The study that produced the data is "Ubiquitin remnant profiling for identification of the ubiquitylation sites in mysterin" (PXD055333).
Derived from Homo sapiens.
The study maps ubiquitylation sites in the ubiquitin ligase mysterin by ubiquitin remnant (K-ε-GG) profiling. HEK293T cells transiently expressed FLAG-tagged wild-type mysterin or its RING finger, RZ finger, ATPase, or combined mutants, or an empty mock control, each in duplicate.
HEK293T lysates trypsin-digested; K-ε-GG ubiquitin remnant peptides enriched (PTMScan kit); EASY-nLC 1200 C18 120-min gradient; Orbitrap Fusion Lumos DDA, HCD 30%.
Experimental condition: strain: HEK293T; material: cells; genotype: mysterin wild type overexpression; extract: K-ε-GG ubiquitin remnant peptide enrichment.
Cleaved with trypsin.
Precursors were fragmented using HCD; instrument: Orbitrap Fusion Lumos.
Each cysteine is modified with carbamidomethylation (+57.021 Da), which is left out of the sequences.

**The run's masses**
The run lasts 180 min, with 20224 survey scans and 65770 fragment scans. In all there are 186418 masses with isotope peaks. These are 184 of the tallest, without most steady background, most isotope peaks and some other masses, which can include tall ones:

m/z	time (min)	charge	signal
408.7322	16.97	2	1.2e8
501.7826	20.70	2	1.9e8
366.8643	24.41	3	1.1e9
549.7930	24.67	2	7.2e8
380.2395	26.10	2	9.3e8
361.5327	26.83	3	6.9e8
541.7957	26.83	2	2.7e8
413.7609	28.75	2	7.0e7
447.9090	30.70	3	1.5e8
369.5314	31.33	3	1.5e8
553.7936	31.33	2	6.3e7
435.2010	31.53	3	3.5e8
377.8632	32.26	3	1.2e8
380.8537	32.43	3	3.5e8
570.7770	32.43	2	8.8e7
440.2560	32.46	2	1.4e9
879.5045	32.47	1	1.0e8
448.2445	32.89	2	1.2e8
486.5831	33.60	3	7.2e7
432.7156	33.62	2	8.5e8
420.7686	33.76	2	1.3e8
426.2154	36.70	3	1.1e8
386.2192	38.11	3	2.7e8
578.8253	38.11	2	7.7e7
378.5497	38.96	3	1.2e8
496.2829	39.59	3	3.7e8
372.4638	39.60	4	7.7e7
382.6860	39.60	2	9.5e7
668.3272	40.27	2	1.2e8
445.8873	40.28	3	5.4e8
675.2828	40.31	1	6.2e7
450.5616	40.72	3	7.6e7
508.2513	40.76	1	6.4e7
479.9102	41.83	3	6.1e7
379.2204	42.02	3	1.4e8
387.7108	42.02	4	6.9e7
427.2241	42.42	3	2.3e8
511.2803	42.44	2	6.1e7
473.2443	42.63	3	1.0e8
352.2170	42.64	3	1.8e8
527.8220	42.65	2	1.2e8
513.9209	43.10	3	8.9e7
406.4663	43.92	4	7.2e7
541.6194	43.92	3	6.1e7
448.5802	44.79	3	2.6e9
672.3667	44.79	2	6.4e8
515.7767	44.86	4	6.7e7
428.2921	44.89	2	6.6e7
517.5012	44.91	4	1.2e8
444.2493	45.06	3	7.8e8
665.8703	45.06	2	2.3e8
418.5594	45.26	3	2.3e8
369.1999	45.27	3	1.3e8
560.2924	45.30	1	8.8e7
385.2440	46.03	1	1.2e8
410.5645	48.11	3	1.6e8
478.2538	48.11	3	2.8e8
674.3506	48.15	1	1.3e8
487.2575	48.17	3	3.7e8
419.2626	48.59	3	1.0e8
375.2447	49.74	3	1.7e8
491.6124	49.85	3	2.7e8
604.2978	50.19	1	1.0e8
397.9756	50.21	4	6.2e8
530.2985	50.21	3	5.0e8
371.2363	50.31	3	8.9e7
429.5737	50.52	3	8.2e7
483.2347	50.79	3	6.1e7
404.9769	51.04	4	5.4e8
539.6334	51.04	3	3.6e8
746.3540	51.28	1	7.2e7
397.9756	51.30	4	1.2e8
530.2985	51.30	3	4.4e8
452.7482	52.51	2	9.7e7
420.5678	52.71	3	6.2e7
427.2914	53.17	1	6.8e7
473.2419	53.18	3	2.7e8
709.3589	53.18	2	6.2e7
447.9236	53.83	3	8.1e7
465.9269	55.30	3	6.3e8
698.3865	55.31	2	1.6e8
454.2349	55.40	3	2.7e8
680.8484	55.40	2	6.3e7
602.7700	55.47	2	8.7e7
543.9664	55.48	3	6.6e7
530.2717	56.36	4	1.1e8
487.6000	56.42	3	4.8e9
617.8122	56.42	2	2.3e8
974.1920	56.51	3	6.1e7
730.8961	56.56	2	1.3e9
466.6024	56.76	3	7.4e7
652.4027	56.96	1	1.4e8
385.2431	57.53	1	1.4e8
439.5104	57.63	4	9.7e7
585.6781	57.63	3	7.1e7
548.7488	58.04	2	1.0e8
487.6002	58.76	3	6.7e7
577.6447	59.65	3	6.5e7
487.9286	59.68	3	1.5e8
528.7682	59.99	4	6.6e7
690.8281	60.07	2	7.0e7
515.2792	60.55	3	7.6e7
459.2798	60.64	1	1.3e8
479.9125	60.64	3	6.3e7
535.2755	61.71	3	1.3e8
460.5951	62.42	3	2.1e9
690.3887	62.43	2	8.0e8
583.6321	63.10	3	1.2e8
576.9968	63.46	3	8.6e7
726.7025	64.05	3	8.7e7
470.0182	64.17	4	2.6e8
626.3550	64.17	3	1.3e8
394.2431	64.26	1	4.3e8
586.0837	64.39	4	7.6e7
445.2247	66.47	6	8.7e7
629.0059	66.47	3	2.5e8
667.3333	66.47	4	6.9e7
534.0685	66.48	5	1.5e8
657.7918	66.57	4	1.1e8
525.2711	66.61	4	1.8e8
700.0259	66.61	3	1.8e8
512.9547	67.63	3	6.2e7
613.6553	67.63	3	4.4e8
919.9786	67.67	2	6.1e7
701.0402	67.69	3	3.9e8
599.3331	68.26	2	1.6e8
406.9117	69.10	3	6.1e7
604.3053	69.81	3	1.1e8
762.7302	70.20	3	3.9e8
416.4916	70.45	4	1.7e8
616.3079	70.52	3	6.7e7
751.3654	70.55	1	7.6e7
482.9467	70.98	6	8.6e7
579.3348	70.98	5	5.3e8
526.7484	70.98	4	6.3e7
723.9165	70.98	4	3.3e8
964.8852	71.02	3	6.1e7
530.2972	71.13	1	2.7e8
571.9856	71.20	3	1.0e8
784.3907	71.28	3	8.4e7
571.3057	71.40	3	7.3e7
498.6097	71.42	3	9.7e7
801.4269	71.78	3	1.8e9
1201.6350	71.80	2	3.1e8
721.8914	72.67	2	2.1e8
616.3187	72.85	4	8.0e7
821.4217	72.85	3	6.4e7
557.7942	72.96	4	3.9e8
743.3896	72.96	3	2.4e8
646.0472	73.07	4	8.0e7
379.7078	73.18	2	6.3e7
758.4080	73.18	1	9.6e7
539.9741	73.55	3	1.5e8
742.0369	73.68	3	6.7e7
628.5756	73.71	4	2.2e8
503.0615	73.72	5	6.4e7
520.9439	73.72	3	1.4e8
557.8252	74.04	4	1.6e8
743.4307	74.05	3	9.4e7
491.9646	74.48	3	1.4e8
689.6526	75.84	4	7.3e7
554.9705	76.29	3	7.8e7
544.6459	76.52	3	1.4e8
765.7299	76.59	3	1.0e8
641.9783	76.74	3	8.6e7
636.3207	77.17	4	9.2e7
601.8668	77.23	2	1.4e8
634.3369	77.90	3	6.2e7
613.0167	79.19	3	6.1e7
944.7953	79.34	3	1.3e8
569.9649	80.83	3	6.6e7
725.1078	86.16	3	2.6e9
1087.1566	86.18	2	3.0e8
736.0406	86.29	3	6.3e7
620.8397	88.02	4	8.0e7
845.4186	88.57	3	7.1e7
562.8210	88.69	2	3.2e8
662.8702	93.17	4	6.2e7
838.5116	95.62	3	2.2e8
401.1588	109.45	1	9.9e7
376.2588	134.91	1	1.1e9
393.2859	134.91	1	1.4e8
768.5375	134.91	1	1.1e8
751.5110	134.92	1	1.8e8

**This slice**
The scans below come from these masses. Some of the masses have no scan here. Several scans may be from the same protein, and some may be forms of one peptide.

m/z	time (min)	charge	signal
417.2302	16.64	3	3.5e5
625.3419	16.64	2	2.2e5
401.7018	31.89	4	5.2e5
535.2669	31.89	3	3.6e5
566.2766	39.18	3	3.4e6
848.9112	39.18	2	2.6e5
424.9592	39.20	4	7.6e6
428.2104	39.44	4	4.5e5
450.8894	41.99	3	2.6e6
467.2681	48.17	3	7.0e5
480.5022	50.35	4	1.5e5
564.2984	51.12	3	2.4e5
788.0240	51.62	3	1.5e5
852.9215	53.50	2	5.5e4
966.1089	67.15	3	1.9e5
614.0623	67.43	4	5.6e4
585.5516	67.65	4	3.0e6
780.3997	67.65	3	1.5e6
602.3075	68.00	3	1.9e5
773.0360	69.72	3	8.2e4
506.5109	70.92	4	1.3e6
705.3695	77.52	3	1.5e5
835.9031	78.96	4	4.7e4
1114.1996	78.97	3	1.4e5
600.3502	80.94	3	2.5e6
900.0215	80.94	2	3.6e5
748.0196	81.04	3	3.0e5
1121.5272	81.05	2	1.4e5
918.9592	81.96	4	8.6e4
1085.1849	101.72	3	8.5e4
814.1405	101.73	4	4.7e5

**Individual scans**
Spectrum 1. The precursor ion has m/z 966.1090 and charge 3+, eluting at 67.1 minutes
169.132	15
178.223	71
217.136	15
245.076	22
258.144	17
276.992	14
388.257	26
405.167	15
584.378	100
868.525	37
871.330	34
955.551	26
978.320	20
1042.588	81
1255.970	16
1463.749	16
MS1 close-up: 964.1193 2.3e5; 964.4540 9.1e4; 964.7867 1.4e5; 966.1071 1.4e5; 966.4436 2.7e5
Candidate peptides:
  IMCCGGK[GG]SSEDATDDISSGNIPVLQK [0.90]
Marked peaks: a2 at 217.136 | internal ED at 245.076 | y2-NH3 at 258.144 | y3 at 388.257 | b3 at 405.167 | y5 at 584.378 | y8 at 868.525 | b15++ at 871.330 | y9 at 955.551 | y10 at 1042.588

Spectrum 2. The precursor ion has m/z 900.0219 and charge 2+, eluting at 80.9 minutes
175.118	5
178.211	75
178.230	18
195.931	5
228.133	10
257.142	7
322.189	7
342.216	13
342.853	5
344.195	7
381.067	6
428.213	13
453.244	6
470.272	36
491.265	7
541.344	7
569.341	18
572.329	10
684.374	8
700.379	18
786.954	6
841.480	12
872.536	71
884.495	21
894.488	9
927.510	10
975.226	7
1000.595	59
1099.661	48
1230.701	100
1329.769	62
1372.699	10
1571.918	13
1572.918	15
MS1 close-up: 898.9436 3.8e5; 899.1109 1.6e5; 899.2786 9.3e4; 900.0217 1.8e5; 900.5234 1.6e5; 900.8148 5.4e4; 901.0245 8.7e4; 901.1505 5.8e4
Candidate peptides:
  VQK[GG]VMVQPINLIFR [0.99]
Marked peaks: y1 at 175.118 | b2 at 228.133 | y2 at 322.189 | internal K[GG]V at 342.216 | b3-NH3 at 453.244 | b3 at 470.272 | a4 at 541.344 | b4 at 569.341 | b5 at 700.379 | y7 at 872.536 | b7 at 927.510 | y8 at 1000.595 | y9 at 1099.661 | y10 at 1230.701 | y11 at 1329.769 | y12 at 1571.918 | y12 iso1 at 1572.918

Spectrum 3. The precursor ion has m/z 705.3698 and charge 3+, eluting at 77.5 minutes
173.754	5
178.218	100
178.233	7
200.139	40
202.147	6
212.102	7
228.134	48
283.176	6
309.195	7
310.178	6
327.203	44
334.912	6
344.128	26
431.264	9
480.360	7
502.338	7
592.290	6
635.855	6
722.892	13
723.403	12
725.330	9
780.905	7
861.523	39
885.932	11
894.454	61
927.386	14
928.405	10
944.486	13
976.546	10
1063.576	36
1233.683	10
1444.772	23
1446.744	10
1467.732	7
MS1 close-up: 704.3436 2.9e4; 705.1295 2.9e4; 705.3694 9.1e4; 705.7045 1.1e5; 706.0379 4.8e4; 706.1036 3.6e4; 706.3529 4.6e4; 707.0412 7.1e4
Candidate peptides:
  NLVPMDPNGLSDPYVK[GG]LK [0.90]
Marked peaks: a2 at 200.139 | internal PN at 212.102 | b2 at 228.134 | b3-H2O at 309.195 | b3-NH3 at 310.178 | b3 at 327.203 | internal PMD at 344.128 | y6++ at 431.264 | y3 at 502.338 | y12++ at 722.892 | y6 at 861.523 | y15-NH3++ at 885.932 | y15++ at 894.454 | y7 at 976.546 | y8 at 1063.576 | y10 at 1233.683 | y12 at 1444.772

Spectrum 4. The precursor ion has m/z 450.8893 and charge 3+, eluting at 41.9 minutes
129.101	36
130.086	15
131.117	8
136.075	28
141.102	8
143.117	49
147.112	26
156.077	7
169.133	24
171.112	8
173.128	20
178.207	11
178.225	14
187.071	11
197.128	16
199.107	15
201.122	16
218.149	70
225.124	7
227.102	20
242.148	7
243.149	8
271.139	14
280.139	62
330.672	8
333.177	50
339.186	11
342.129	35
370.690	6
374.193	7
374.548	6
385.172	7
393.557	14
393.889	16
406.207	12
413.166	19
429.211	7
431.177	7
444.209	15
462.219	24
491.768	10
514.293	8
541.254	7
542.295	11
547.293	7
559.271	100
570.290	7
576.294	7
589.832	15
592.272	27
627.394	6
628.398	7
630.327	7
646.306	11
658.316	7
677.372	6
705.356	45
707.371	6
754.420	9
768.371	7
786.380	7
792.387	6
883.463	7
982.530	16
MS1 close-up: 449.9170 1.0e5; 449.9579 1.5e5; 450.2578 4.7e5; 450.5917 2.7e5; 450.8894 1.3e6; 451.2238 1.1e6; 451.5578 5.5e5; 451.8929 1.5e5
Candidate peptides: unknown

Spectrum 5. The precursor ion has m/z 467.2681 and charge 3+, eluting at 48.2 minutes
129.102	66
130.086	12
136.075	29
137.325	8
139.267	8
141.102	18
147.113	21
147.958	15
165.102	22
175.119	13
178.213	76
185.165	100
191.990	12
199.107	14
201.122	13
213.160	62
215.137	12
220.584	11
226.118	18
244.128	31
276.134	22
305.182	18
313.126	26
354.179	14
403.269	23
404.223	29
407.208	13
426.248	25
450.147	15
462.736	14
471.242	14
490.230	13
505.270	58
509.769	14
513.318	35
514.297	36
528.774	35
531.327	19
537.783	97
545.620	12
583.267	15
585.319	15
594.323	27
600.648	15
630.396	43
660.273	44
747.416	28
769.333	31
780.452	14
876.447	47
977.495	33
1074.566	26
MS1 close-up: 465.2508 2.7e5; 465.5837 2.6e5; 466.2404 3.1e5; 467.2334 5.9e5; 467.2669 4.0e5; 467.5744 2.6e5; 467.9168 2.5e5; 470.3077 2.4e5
Candidate peptides:
  IVLPTEK[GG]TTGAR [0.99]
Marked peaks: y1 at 175.119 | a2 at 185.165 | b2 at 213.160 | y4 at 404.223 | y5 at 505.270 | y9-H2O++ at 528.774 | y9++ at 537.783 | y10-H2O++ at 585.319 | y10++ at 594.323 | y6 at 747.416 | y7 at 876.447 | y8 at 977.495 | y9 at 1074.566

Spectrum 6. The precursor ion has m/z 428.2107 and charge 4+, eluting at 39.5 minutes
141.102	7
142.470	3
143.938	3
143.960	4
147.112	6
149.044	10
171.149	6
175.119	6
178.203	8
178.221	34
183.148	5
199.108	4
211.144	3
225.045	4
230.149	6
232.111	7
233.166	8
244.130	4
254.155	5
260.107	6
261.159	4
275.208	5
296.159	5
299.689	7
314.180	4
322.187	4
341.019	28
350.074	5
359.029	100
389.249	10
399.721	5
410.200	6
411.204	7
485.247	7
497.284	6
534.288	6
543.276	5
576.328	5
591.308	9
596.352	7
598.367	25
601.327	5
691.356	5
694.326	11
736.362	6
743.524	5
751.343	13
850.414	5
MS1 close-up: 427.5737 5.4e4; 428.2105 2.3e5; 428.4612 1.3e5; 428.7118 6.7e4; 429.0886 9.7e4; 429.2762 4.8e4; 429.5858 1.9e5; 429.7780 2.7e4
Candidate peptides:
  TKIEECVVCSDK[GG]K [0.80]
  TKIEECVVCSDKK[GG] [0.10]
Marked peaks under the best match: y1 at 147.112 | b2 at 230.149 | y3-NH3++ at 244.130 | y4++ at 296.159 | y2 at 389.249 | y4 at 591.308 | b5 at 601.327 | y5 at 751.343 | y6 at 850.414

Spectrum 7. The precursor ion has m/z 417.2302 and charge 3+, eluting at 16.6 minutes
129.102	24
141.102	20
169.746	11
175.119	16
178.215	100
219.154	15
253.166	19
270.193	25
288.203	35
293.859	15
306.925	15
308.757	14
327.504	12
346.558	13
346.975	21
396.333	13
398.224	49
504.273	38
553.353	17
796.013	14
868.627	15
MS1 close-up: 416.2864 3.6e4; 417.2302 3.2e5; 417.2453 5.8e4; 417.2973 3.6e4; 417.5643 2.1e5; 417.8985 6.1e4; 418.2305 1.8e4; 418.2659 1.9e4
Candidate peptides:
  KKSSSDLSEIR [0.85]
Marked peaks: b2++ at 129.102 | y1 at 175.119 | y2-H2O at 270.193 | y2 at 288.203 | y4 at 504.273

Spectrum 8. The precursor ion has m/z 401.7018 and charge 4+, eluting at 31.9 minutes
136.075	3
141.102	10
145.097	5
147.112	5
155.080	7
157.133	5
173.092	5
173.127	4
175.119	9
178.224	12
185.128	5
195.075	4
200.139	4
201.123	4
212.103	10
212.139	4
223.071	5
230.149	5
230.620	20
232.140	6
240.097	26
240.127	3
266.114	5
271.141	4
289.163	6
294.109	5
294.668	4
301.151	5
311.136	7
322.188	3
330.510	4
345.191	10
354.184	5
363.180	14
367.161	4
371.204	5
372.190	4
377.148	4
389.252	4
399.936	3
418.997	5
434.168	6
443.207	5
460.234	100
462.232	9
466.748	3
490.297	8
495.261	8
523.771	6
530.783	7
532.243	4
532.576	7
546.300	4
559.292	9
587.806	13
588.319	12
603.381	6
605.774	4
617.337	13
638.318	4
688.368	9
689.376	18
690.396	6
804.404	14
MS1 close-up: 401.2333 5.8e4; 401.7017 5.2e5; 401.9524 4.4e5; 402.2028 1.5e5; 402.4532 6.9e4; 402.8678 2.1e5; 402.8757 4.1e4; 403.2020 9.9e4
Candidate peptides:
  EQATGAK[GG]DTKPMGR [0.99]
Marked peaks: internal AT-CO at 145.097 | internal AT-H2O at 155.080 | internal AT at 173.092 | y1 at 175.119 | internal TK-H2O at 212.139 | internal TK at 230.149 | y4++ at 230.620 | y2 at 232.140 | b2-H2O at 240.097 | y5++ at 294.668 | a3 at 301.151 | b3-H2O at 311.136 | y6++ at 345.191 | y3 at 363.180 | internal GAK[GG] at 371.204 | y4-NH3 at 443.207 | y4 at 460.234 | y8++ at 523.771 | y9++ at 559.292 | y10++ at 587.806 | y6 at 689.376 | y7 at 804.404

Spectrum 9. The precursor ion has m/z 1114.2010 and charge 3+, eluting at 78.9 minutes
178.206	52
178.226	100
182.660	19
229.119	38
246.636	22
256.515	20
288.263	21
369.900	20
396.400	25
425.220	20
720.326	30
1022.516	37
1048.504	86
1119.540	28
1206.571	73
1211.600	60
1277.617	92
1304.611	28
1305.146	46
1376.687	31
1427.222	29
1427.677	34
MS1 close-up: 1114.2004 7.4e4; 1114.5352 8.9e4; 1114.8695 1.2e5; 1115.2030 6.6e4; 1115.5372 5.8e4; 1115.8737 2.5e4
Candidate peptides:
  VEVCGTSWTYNPAAVSK[GG]VASAGSAISNASGER [0.90]
Marked peaks: b2 at 229.119 | y7 at 720.326 | y21++ at 1022.516 | y11 at 1048.504 | y12 at 1119.540 | y13 at 1206.571 | y24++ at 1211.600 | y14 at 1277.617 | y15 at 1376.687

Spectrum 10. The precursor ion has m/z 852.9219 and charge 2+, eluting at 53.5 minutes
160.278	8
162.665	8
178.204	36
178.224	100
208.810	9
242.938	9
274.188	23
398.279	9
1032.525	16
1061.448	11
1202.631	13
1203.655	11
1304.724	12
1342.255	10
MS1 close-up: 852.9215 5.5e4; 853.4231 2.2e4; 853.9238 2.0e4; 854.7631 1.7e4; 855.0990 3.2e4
Candidate peptides:
  DATNTGIK[GG]CAGIDVR [0.60]
Marked peaks: y2 at 274.188 | y8 at 1032.525 | y10 at 1202.631

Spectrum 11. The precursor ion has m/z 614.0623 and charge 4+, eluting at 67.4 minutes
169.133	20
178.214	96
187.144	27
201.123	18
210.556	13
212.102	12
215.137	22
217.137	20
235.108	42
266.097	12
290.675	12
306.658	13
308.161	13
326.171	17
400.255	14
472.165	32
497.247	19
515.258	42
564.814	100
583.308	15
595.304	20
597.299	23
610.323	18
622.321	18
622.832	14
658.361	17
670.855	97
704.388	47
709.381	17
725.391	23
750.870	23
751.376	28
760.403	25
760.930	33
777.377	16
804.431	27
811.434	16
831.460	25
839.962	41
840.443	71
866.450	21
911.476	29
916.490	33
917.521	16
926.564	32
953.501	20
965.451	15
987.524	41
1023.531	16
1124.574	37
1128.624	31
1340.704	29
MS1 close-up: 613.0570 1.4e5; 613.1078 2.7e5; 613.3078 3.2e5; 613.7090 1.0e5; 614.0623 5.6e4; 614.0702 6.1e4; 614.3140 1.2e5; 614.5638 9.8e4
Candidate peptides:
  K[GG]GQSPLDLCPDPNLCK[GG]ALAK [0.35]
Marked peaks: y2-NH3 at 201.123 | b5++ at 306.658 | internal PLD at 326.171 | b4-H2O at 497.247 | b4 at 515.258 | y9++ at 564.814 | y10++ at 622.321 | y11++ at 670.855 | b6 at 725.391 | y12++ at 750.870 | y12++ iso1 at 751.376 | y6 at 804.431 | y7 at 917.521 | b8 at 953.501 | y9 at 1128.624 | y11 at 1340.704

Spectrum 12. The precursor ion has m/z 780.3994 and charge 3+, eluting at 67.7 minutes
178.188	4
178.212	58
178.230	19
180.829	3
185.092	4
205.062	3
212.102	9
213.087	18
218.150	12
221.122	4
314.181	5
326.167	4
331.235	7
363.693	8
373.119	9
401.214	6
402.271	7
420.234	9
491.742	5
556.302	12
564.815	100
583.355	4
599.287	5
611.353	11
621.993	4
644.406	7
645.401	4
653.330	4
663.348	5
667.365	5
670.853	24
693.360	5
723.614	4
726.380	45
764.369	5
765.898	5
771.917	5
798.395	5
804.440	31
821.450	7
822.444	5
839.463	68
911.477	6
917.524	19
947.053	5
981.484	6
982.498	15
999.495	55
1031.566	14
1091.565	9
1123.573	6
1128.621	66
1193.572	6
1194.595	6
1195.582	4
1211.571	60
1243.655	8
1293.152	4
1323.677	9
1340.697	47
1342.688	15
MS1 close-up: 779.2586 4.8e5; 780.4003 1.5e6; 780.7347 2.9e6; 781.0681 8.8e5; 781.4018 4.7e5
Candidate peptides:
  KGQSPLDLCPDPNLCK[GG]ALAK [0.99]
Marked peaks: internal SP at 185.092 | internal PN at 212.102 | internal PD at 213.087 | y2 at 218.150 | b3 at 314.181 | y3 at 331.235 | b7++ at 363.693 | internal CPD at 373.119 | b4 at 401.214 | y4 at 402.271 | b8++ at 420.234 | b9-NH3++ at 491.742 | y9-NH3++ at 556.302 | y9++ at 564.815 | a6 at 583.355 | internal PLDLC at 599.287 | b6 at 611.353 | y5 at 644.406 | y11++ at 670.853 | b7 at 726.380 | internal PNLCK[GG]A at 798.395 | y6 at 804.440 | b8-H2O at 821.450 | b8-NH3 at 822.444 | b8 at 839.463 | y7 at 917.524 | b9-H2O at 981.484 | b9 at 999.495 | y8 at 1031.566 | y9 at 1128.621 | b11-H2O at 1193.572 | b11 at 1211.571 | y10 at 1243.655 | y11-NH3 at 1323.677 | y11 at 1340.697

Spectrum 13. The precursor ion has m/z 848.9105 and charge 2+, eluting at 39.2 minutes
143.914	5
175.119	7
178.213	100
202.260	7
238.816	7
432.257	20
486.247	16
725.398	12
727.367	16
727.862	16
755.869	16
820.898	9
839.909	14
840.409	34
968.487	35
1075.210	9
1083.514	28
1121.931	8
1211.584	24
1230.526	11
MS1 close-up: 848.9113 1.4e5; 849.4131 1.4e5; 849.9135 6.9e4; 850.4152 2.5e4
Candidate peptides:
  WGK[GG]QDGGEGHVGTVR [0.99]
Marked peaks: y1 at 175.119 | y4 at 432.257 | b3 at 486.247 | y7 at 725.398 | y13++ at 727.367 | y13++ iso1 at 727.862 | y14++ at 755.869 | p-H2O++ at 839.909 | p-NH3++ at 840.409 | y10 at 968.487 | y11 at 1083.514 | y12 at 1211.584

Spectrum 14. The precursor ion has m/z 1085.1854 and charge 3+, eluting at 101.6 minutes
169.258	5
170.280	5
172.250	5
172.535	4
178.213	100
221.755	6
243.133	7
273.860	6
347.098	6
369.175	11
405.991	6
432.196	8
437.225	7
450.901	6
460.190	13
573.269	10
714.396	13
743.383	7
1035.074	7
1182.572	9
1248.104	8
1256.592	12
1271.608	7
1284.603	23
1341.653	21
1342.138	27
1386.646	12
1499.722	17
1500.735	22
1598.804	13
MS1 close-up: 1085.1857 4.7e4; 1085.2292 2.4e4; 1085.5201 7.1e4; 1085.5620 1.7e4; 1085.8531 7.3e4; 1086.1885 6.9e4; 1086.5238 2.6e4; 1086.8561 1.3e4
Candidate peptides:
  IEGCIIGFDEYMNLVLDDAEEIHSK[GG]TK [0.90]
Marked peaks: b2 at 243.133 | b4 at 460.190 | b5 at 573.269 | y5 at 714.396 | b7 at 743.383 | y19++ at 1182.572 | y10 at 1271.608 | y21++ at 1284.603 | y11 at 1386.646 | y12 at 1499.722 | y12 iso1 at 1500.735 | y13 at 1598.804

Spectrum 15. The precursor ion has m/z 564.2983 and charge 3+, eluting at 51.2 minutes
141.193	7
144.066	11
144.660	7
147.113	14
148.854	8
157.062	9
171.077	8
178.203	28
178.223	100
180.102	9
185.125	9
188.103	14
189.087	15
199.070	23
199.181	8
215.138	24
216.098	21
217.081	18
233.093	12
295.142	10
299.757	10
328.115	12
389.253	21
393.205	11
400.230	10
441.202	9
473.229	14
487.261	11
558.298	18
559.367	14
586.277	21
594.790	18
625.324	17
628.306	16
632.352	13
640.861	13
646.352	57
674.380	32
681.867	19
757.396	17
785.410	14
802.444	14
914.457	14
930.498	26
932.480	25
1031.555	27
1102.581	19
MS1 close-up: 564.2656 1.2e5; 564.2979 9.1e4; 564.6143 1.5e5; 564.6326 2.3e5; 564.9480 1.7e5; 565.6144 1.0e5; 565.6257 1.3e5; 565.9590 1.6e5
Candidate peptides:
  NTLIM[Oxidation]GLGTQGAEK[GG]K [0.85]
  NTLIM[Oxidation]GLGTQGAEKK[GG] [0.15]
Marked peaks under the best match: y1 at 147.113 | a2 at 188.103 | b2-NH3 at 199.070 | b2 at 216.098 | y2 at 389.253 | p-H2O+++ at 558.298 | y11++ at 625.324 | b6-H2O at 628.306 | y5 at 646.352 | y12++ at 681.867 | y6-NH3 at 757.396 | y8-H2O at 914.457 | y8 at 932.480 | y10 at 1102.581

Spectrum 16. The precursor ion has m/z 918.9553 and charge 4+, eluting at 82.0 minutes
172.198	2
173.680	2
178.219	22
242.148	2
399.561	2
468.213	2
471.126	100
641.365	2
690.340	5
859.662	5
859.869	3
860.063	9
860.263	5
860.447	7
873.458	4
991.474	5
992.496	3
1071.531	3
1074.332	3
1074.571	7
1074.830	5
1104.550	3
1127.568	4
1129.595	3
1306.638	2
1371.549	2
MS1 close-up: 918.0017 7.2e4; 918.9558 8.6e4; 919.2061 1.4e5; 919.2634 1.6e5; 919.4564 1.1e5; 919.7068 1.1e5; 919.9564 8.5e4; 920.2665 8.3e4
Candidate peptides:
  QLQDMQDVGKVDAAWEPSK[GG]NTLIMGLGTQGAEK [0.35]
  QLQDMQDVGK[GG]VDAAWEPSKNTLIMGLGTQGAEK [0.25]
Marked peaks under the best match: b2 at 242.148 | b4-NH3 at 468.213 | y7 at 690.340 | y9 at 860.447 | y10 at 991.474 | y11 at 1104.550

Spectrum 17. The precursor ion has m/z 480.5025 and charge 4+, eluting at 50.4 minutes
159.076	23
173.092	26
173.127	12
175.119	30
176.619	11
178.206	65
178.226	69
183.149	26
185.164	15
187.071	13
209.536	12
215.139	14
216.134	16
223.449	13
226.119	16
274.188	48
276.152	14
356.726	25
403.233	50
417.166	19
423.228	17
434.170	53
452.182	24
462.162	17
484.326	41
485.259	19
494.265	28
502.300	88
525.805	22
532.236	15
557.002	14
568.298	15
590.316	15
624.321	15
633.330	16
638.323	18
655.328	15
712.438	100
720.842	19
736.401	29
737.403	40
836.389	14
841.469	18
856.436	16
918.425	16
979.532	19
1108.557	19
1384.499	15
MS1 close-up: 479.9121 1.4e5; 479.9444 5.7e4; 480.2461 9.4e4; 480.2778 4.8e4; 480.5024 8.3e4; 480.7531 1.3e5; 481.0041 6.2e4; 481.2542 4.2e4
Candidate peptides:
  AAFSKDESK[GG]EPIVEVR [0.75]
  AAFSK[GG]DESKEPIVEVR [0.15]
Marked peaks under the best match: y1 at 175.119 | y2 at 274.188 | y6++ at 356.726 | y3 at 403.233 | y4 at 502.300 | y6 at 712.438 | b8 at 836.389 | y7 at 841.469

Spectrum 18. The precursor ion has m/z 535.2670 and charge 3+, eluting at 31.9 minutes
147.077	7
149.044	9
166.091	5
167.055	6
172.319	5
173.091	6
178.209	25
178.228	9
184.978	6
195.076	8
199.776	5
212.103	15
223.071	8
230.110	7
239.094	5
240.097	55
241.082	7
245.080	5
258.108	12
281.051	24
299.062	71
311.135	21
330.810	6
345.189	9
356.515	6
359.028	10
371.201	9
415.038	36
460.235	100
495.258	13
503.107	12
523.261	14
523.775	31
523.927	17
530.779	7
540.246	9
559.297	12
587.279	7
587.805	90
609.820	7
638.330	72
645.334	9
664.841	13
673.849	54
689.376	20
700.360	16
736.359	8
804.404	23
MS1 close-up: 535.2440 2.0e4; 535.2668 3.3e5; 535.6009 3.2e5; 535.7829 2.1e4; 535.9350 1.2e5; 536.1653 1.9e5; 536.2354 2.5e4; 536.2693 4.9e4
Same neutral mass as scan 8, in a different charge state and at about the same time. Shared peaks include scan 8's y4, y6, y6++, y7, y8++, y9++ and y10++.
Candidate peptides:
  EQATGAK[GG]DTKPMGR [0.99]
Marked peaks: internal AT at 173.091 | a2 at 230.110 | b2-H2O at 240.097 | b2-NH3 at 241.082 | b2 at 258.108 | b3-H2O at 311.135 | y6++ at 345.189 | y4 at 460.235 | y8++ at 523.775 | b6-H2O at 540.246 | y9++ at 559.297 | y10++ at 587.805 | y11++ at 638.330 | y12-H2O++ at 664.841 | y12++ at 673.849 | y6 at 689.376 | y7 at 804.404

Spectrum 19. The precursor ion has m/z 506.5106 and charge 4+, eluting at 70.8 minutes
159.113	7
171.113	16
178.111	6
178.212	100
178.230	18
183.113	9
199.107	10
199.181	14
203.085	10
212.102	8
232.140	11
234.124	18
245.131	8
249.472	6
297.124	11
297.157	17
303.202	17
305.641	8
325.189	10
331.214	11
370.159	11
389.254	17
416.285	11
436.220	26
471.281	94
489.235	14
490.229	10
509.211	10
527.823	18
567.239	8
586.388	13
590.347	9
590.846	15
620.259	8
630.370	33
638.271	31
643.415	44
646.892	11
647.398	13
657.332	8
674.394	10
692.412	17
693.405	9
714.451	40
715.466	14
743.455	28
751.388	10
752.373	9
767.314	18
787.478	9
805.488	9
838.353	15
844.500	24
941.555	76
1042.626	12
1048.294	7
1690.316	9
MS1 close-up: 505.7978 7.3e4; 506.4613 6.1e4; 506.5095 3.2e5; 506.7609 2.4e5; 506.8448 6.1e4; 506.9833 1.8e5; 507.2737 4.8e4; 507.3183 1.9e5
Candidate peptides:
  GHGEWAEAMLPTLGK[GG]VGR [0.99]
Marked peaks: y2 at 232.140 | y3 at 331.214 | y8++ at 471.281 | y9++ at 527.823 | b5 at 567.239 | b6-H2O at 620.259 | y5 at 630.370 | b6 at 638.271 | y6 at 743.455 | b7 at 767.314 | b8 at 838.353 | y7 at 844.500 | y8 at 941.555
Looks chimeric with: LLIHQSLAGGIIGVK, charge 3, m/z 506.98; its peaks: y3 at 303.202 | y4 at 416.285 | y7 at 643.415 | b6 at 692.412 | y8 at 714.451 | y11 at 1042.626

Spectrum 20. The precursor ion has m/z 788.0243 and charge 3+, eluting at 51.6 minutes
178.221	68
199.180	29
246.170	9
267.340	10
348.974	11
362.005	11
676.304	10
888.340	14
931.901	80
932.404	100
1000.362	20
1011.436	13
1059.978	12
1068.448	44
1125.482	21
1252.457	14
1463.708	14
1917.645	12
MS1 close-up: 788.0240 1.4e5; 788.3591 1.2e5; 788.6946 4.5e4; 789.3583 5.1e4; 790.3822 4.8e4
Candidate peptides:
  ILDSAPTGIK[GG]HDGTMCDTCR [0.60]
Marked peaks: a2 at 199.180 | y15++ at 931.901 | y15++ iso1 at 932.404 | y8 at 1000.362 | y18++ at 1068.448 | y10 at 1252.457

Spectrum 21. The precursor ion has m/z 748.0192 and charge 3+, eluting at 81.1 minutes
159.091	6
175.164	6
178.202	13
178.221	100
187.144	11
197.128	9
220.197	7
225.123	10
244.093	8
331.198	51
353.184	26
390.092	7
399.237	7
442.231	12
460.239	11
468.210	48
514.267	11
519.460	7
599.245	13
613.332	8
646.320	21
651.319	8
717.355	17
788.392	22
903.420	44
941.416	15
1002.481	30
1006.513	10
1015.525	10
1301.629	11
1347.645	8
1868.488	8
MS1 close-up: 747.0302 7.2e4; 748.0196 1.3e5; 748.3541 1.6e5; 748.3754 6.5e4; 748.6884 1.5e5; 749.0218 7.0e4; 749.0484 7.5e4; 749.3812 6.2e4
Candidate peptides:
  [Gln->pyro-Glu]-QLQDMQDVGK[GG]VDAAWEPSK [0.99]
Marked peaks: immonium W at 159.091 | a2 at 197.128 | b2 at 225.123 | internal QD at 244.093 | y3 at 331.198 | b3 at 353.184 | internal VGK[GG] at 399.237 | y4-H2O at 442.231 | y4 at 460.239 | b4 at 468.210 | b5 at 599.245 | y5 at 646.320 | y11++ at 651.319 | y6 at 717.355 | y7 at 788.392 | y8 at 903.420 | b8 at 941.416 | y9 at 1002.481 | y11 at 1301.629

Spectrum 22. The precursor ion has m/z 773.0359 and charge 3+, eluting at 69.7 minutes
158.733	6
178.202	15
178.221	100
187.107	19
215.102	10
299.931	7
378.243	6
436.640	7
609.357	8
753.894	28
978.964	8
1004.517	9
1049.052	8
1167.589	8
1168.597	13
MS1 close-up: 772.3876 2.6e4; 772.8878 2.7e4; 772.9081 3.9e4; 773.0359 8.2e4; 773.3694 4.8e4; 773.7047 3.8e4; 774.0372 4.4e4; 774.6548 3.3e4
Candidate peptides:
  DVFYDGNPK[GG]YEQCTVVLR [0.60]
Marked peaks: a2 at 187.107 | b2 at 215.102 | y11++ at 753.894 | y8 at 1004.517 | y9 at 1167.589

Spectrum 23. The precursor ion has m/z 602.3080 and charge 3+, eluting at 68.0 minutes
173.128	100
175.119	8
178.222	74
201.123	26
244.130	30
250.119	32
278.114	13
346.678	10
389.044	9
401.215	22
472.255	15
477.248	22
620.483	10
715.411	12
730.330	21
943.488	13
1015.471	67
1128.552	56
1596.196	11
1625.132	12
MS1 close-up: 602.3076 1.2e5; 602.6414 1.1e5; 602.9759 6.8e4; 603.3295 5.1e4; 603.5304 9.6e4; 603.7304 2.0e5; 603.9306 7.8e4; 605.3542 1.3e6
Candidate peptides:
  TVSFK[GG]LGDLEEAPER [0.99]
Marked peaks: a2 at 173.128 | y1 at 175.119 | b2 at 201.123 | y3 at 401.215 | y4 at 472.255 | internal SFK[GG] at 477.248 | y6 at 730.330 | y9 at 1015.471 | y10 at 1128.552

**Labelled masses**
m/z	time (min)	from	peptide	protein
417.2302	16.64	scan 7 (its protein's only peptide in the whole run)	KKSSSDLSEIR	SENP7 (rests on one peptide)
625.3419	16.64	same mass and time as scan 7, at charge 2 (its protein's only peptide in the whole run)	KKSSSDLSEIR	SENP7 (rests on one peptide)
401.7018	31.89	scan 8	EQATGAK[GG]DTKPMGR	MCL1
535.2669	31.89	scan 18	EQATGAK[GG]DTKPMGR	MCL1
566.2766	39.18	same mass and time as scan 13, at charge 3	WGK[GG]QDGGEGHVGTVR	MIB1
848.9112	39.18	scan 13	WGK[GG]QDGGEGHVGTVR	MIB1
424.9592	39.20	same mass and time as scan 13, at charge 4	WGK[GG]QDGGEGHVGTVR	MIB1
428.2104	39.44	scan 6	TKIEECVVCSDK[GG]K (site uncertain)	MIB1
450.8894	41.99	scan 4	unknown	-
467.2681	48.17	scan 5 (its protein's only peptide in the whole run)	IVLPTEK[GG]TTGAR	DNTTIP2 (rests on one peptide)
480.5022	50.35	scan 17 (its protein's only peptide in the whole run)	AAFSKDESK[GG]EPIVEVR (site uncertain)	NCAM1 (rests on one peptide)
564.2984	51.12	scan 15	NTLIM[Oxidation]GLGTQGAEK[GG]K (site uncertain)	MIB1
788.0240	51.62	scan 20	ILDSAPTGIK[GG]HDGTMCDTCR (uncertain)	MIB1, if the peptide is right
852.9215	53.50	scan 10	DATNTGIK[GG]CAGIDVR (uncertain)	METAP2, if the peptide is right
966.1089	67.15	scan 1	IMCCGGK[GG]SSEDATDDISSGNIPVLQK	MIB1
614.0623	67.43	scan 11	K[GG]GQSPLDLCPDPNLCK[GG]ALAK (only a guess)	MIB1, if the peptide is right
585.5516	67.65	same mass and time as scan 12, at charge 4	KGQSPLDLCPDPNLCK[GG]ALAK	MIB1
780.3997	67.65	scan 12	KGQSPLDLCPDPNLCK[GG]ALAK	MIB1
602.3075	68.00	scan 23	TVSFK[GG]LGDLEEAPER	SLC20A1
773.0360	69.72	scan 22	DVFYDGNPK[GG]YEQCTVVLR (uncertain)	SELENOO, if the peptide is right
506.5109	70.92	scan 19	GHGEWAEAMLPTLGK[GG]VGR	MIB1
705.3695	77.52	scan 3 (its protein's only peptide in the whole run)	NLVPMDPNGLSDPYVK[GG]LK	PRKCB (rests on one peptide)
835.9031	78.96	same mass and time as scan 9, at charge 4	VEVCGTSWTYNPAAVSK[GG]VASAGSAISNASGER	MIB1
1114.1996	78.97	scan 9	VEVCGTSWTYNPAAVSK[GG]VASAGSAISNASGER	MIB1
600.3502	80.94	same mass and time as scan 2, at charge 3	VQK[GG]VMVQPINLIFR	SNRPE
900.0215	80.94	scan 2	VQK[GG]VMVQPINLIFR	SNRPE
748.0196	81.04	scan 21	[Gln->pyro-Glu]-QLQDMQDVGK[GG]VDAAWEPSK	MIB1
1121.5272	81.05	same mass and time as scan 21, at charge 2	[Gln->pyro-Glu]-QLQDMQDVGK[GG]VDAAWEPSK	MIB1
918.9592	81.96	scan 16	QLQDMQDVGKVDAAWEPSK[GG]NTLIMGLGTQGAEK (only a guess)	MIB1, if the peptide is right
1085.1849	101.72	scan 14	IEGCIIGFDEYMNLVLDDAEEIHSK[GG]TK	SNRPE
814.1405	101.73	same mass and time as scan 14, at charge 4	IEGCIIGFDEYMNLVLDDAEEIHSK[GG]TK	SNRPE

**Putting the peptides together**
- Scans 1, 6, 9, 12, 13, 15, 19 and 21: 8 peptides of E3 ubiquitin-protein ligase MIB1 (MIB1, Q86YT6). These scans cover residues 26-40, 354-371, 383-414, 717-750, 772-791, 861-873 and 911-936 of its 1006 residues. Scans 11, 16 and 20 may belong here too.
- Scans 2 and 14: 2 peptides of Small nuclear ribonucleoprotein E (SNRPE, P62304). These scans cover residues 10-23 and 43-69 of its 92 residues.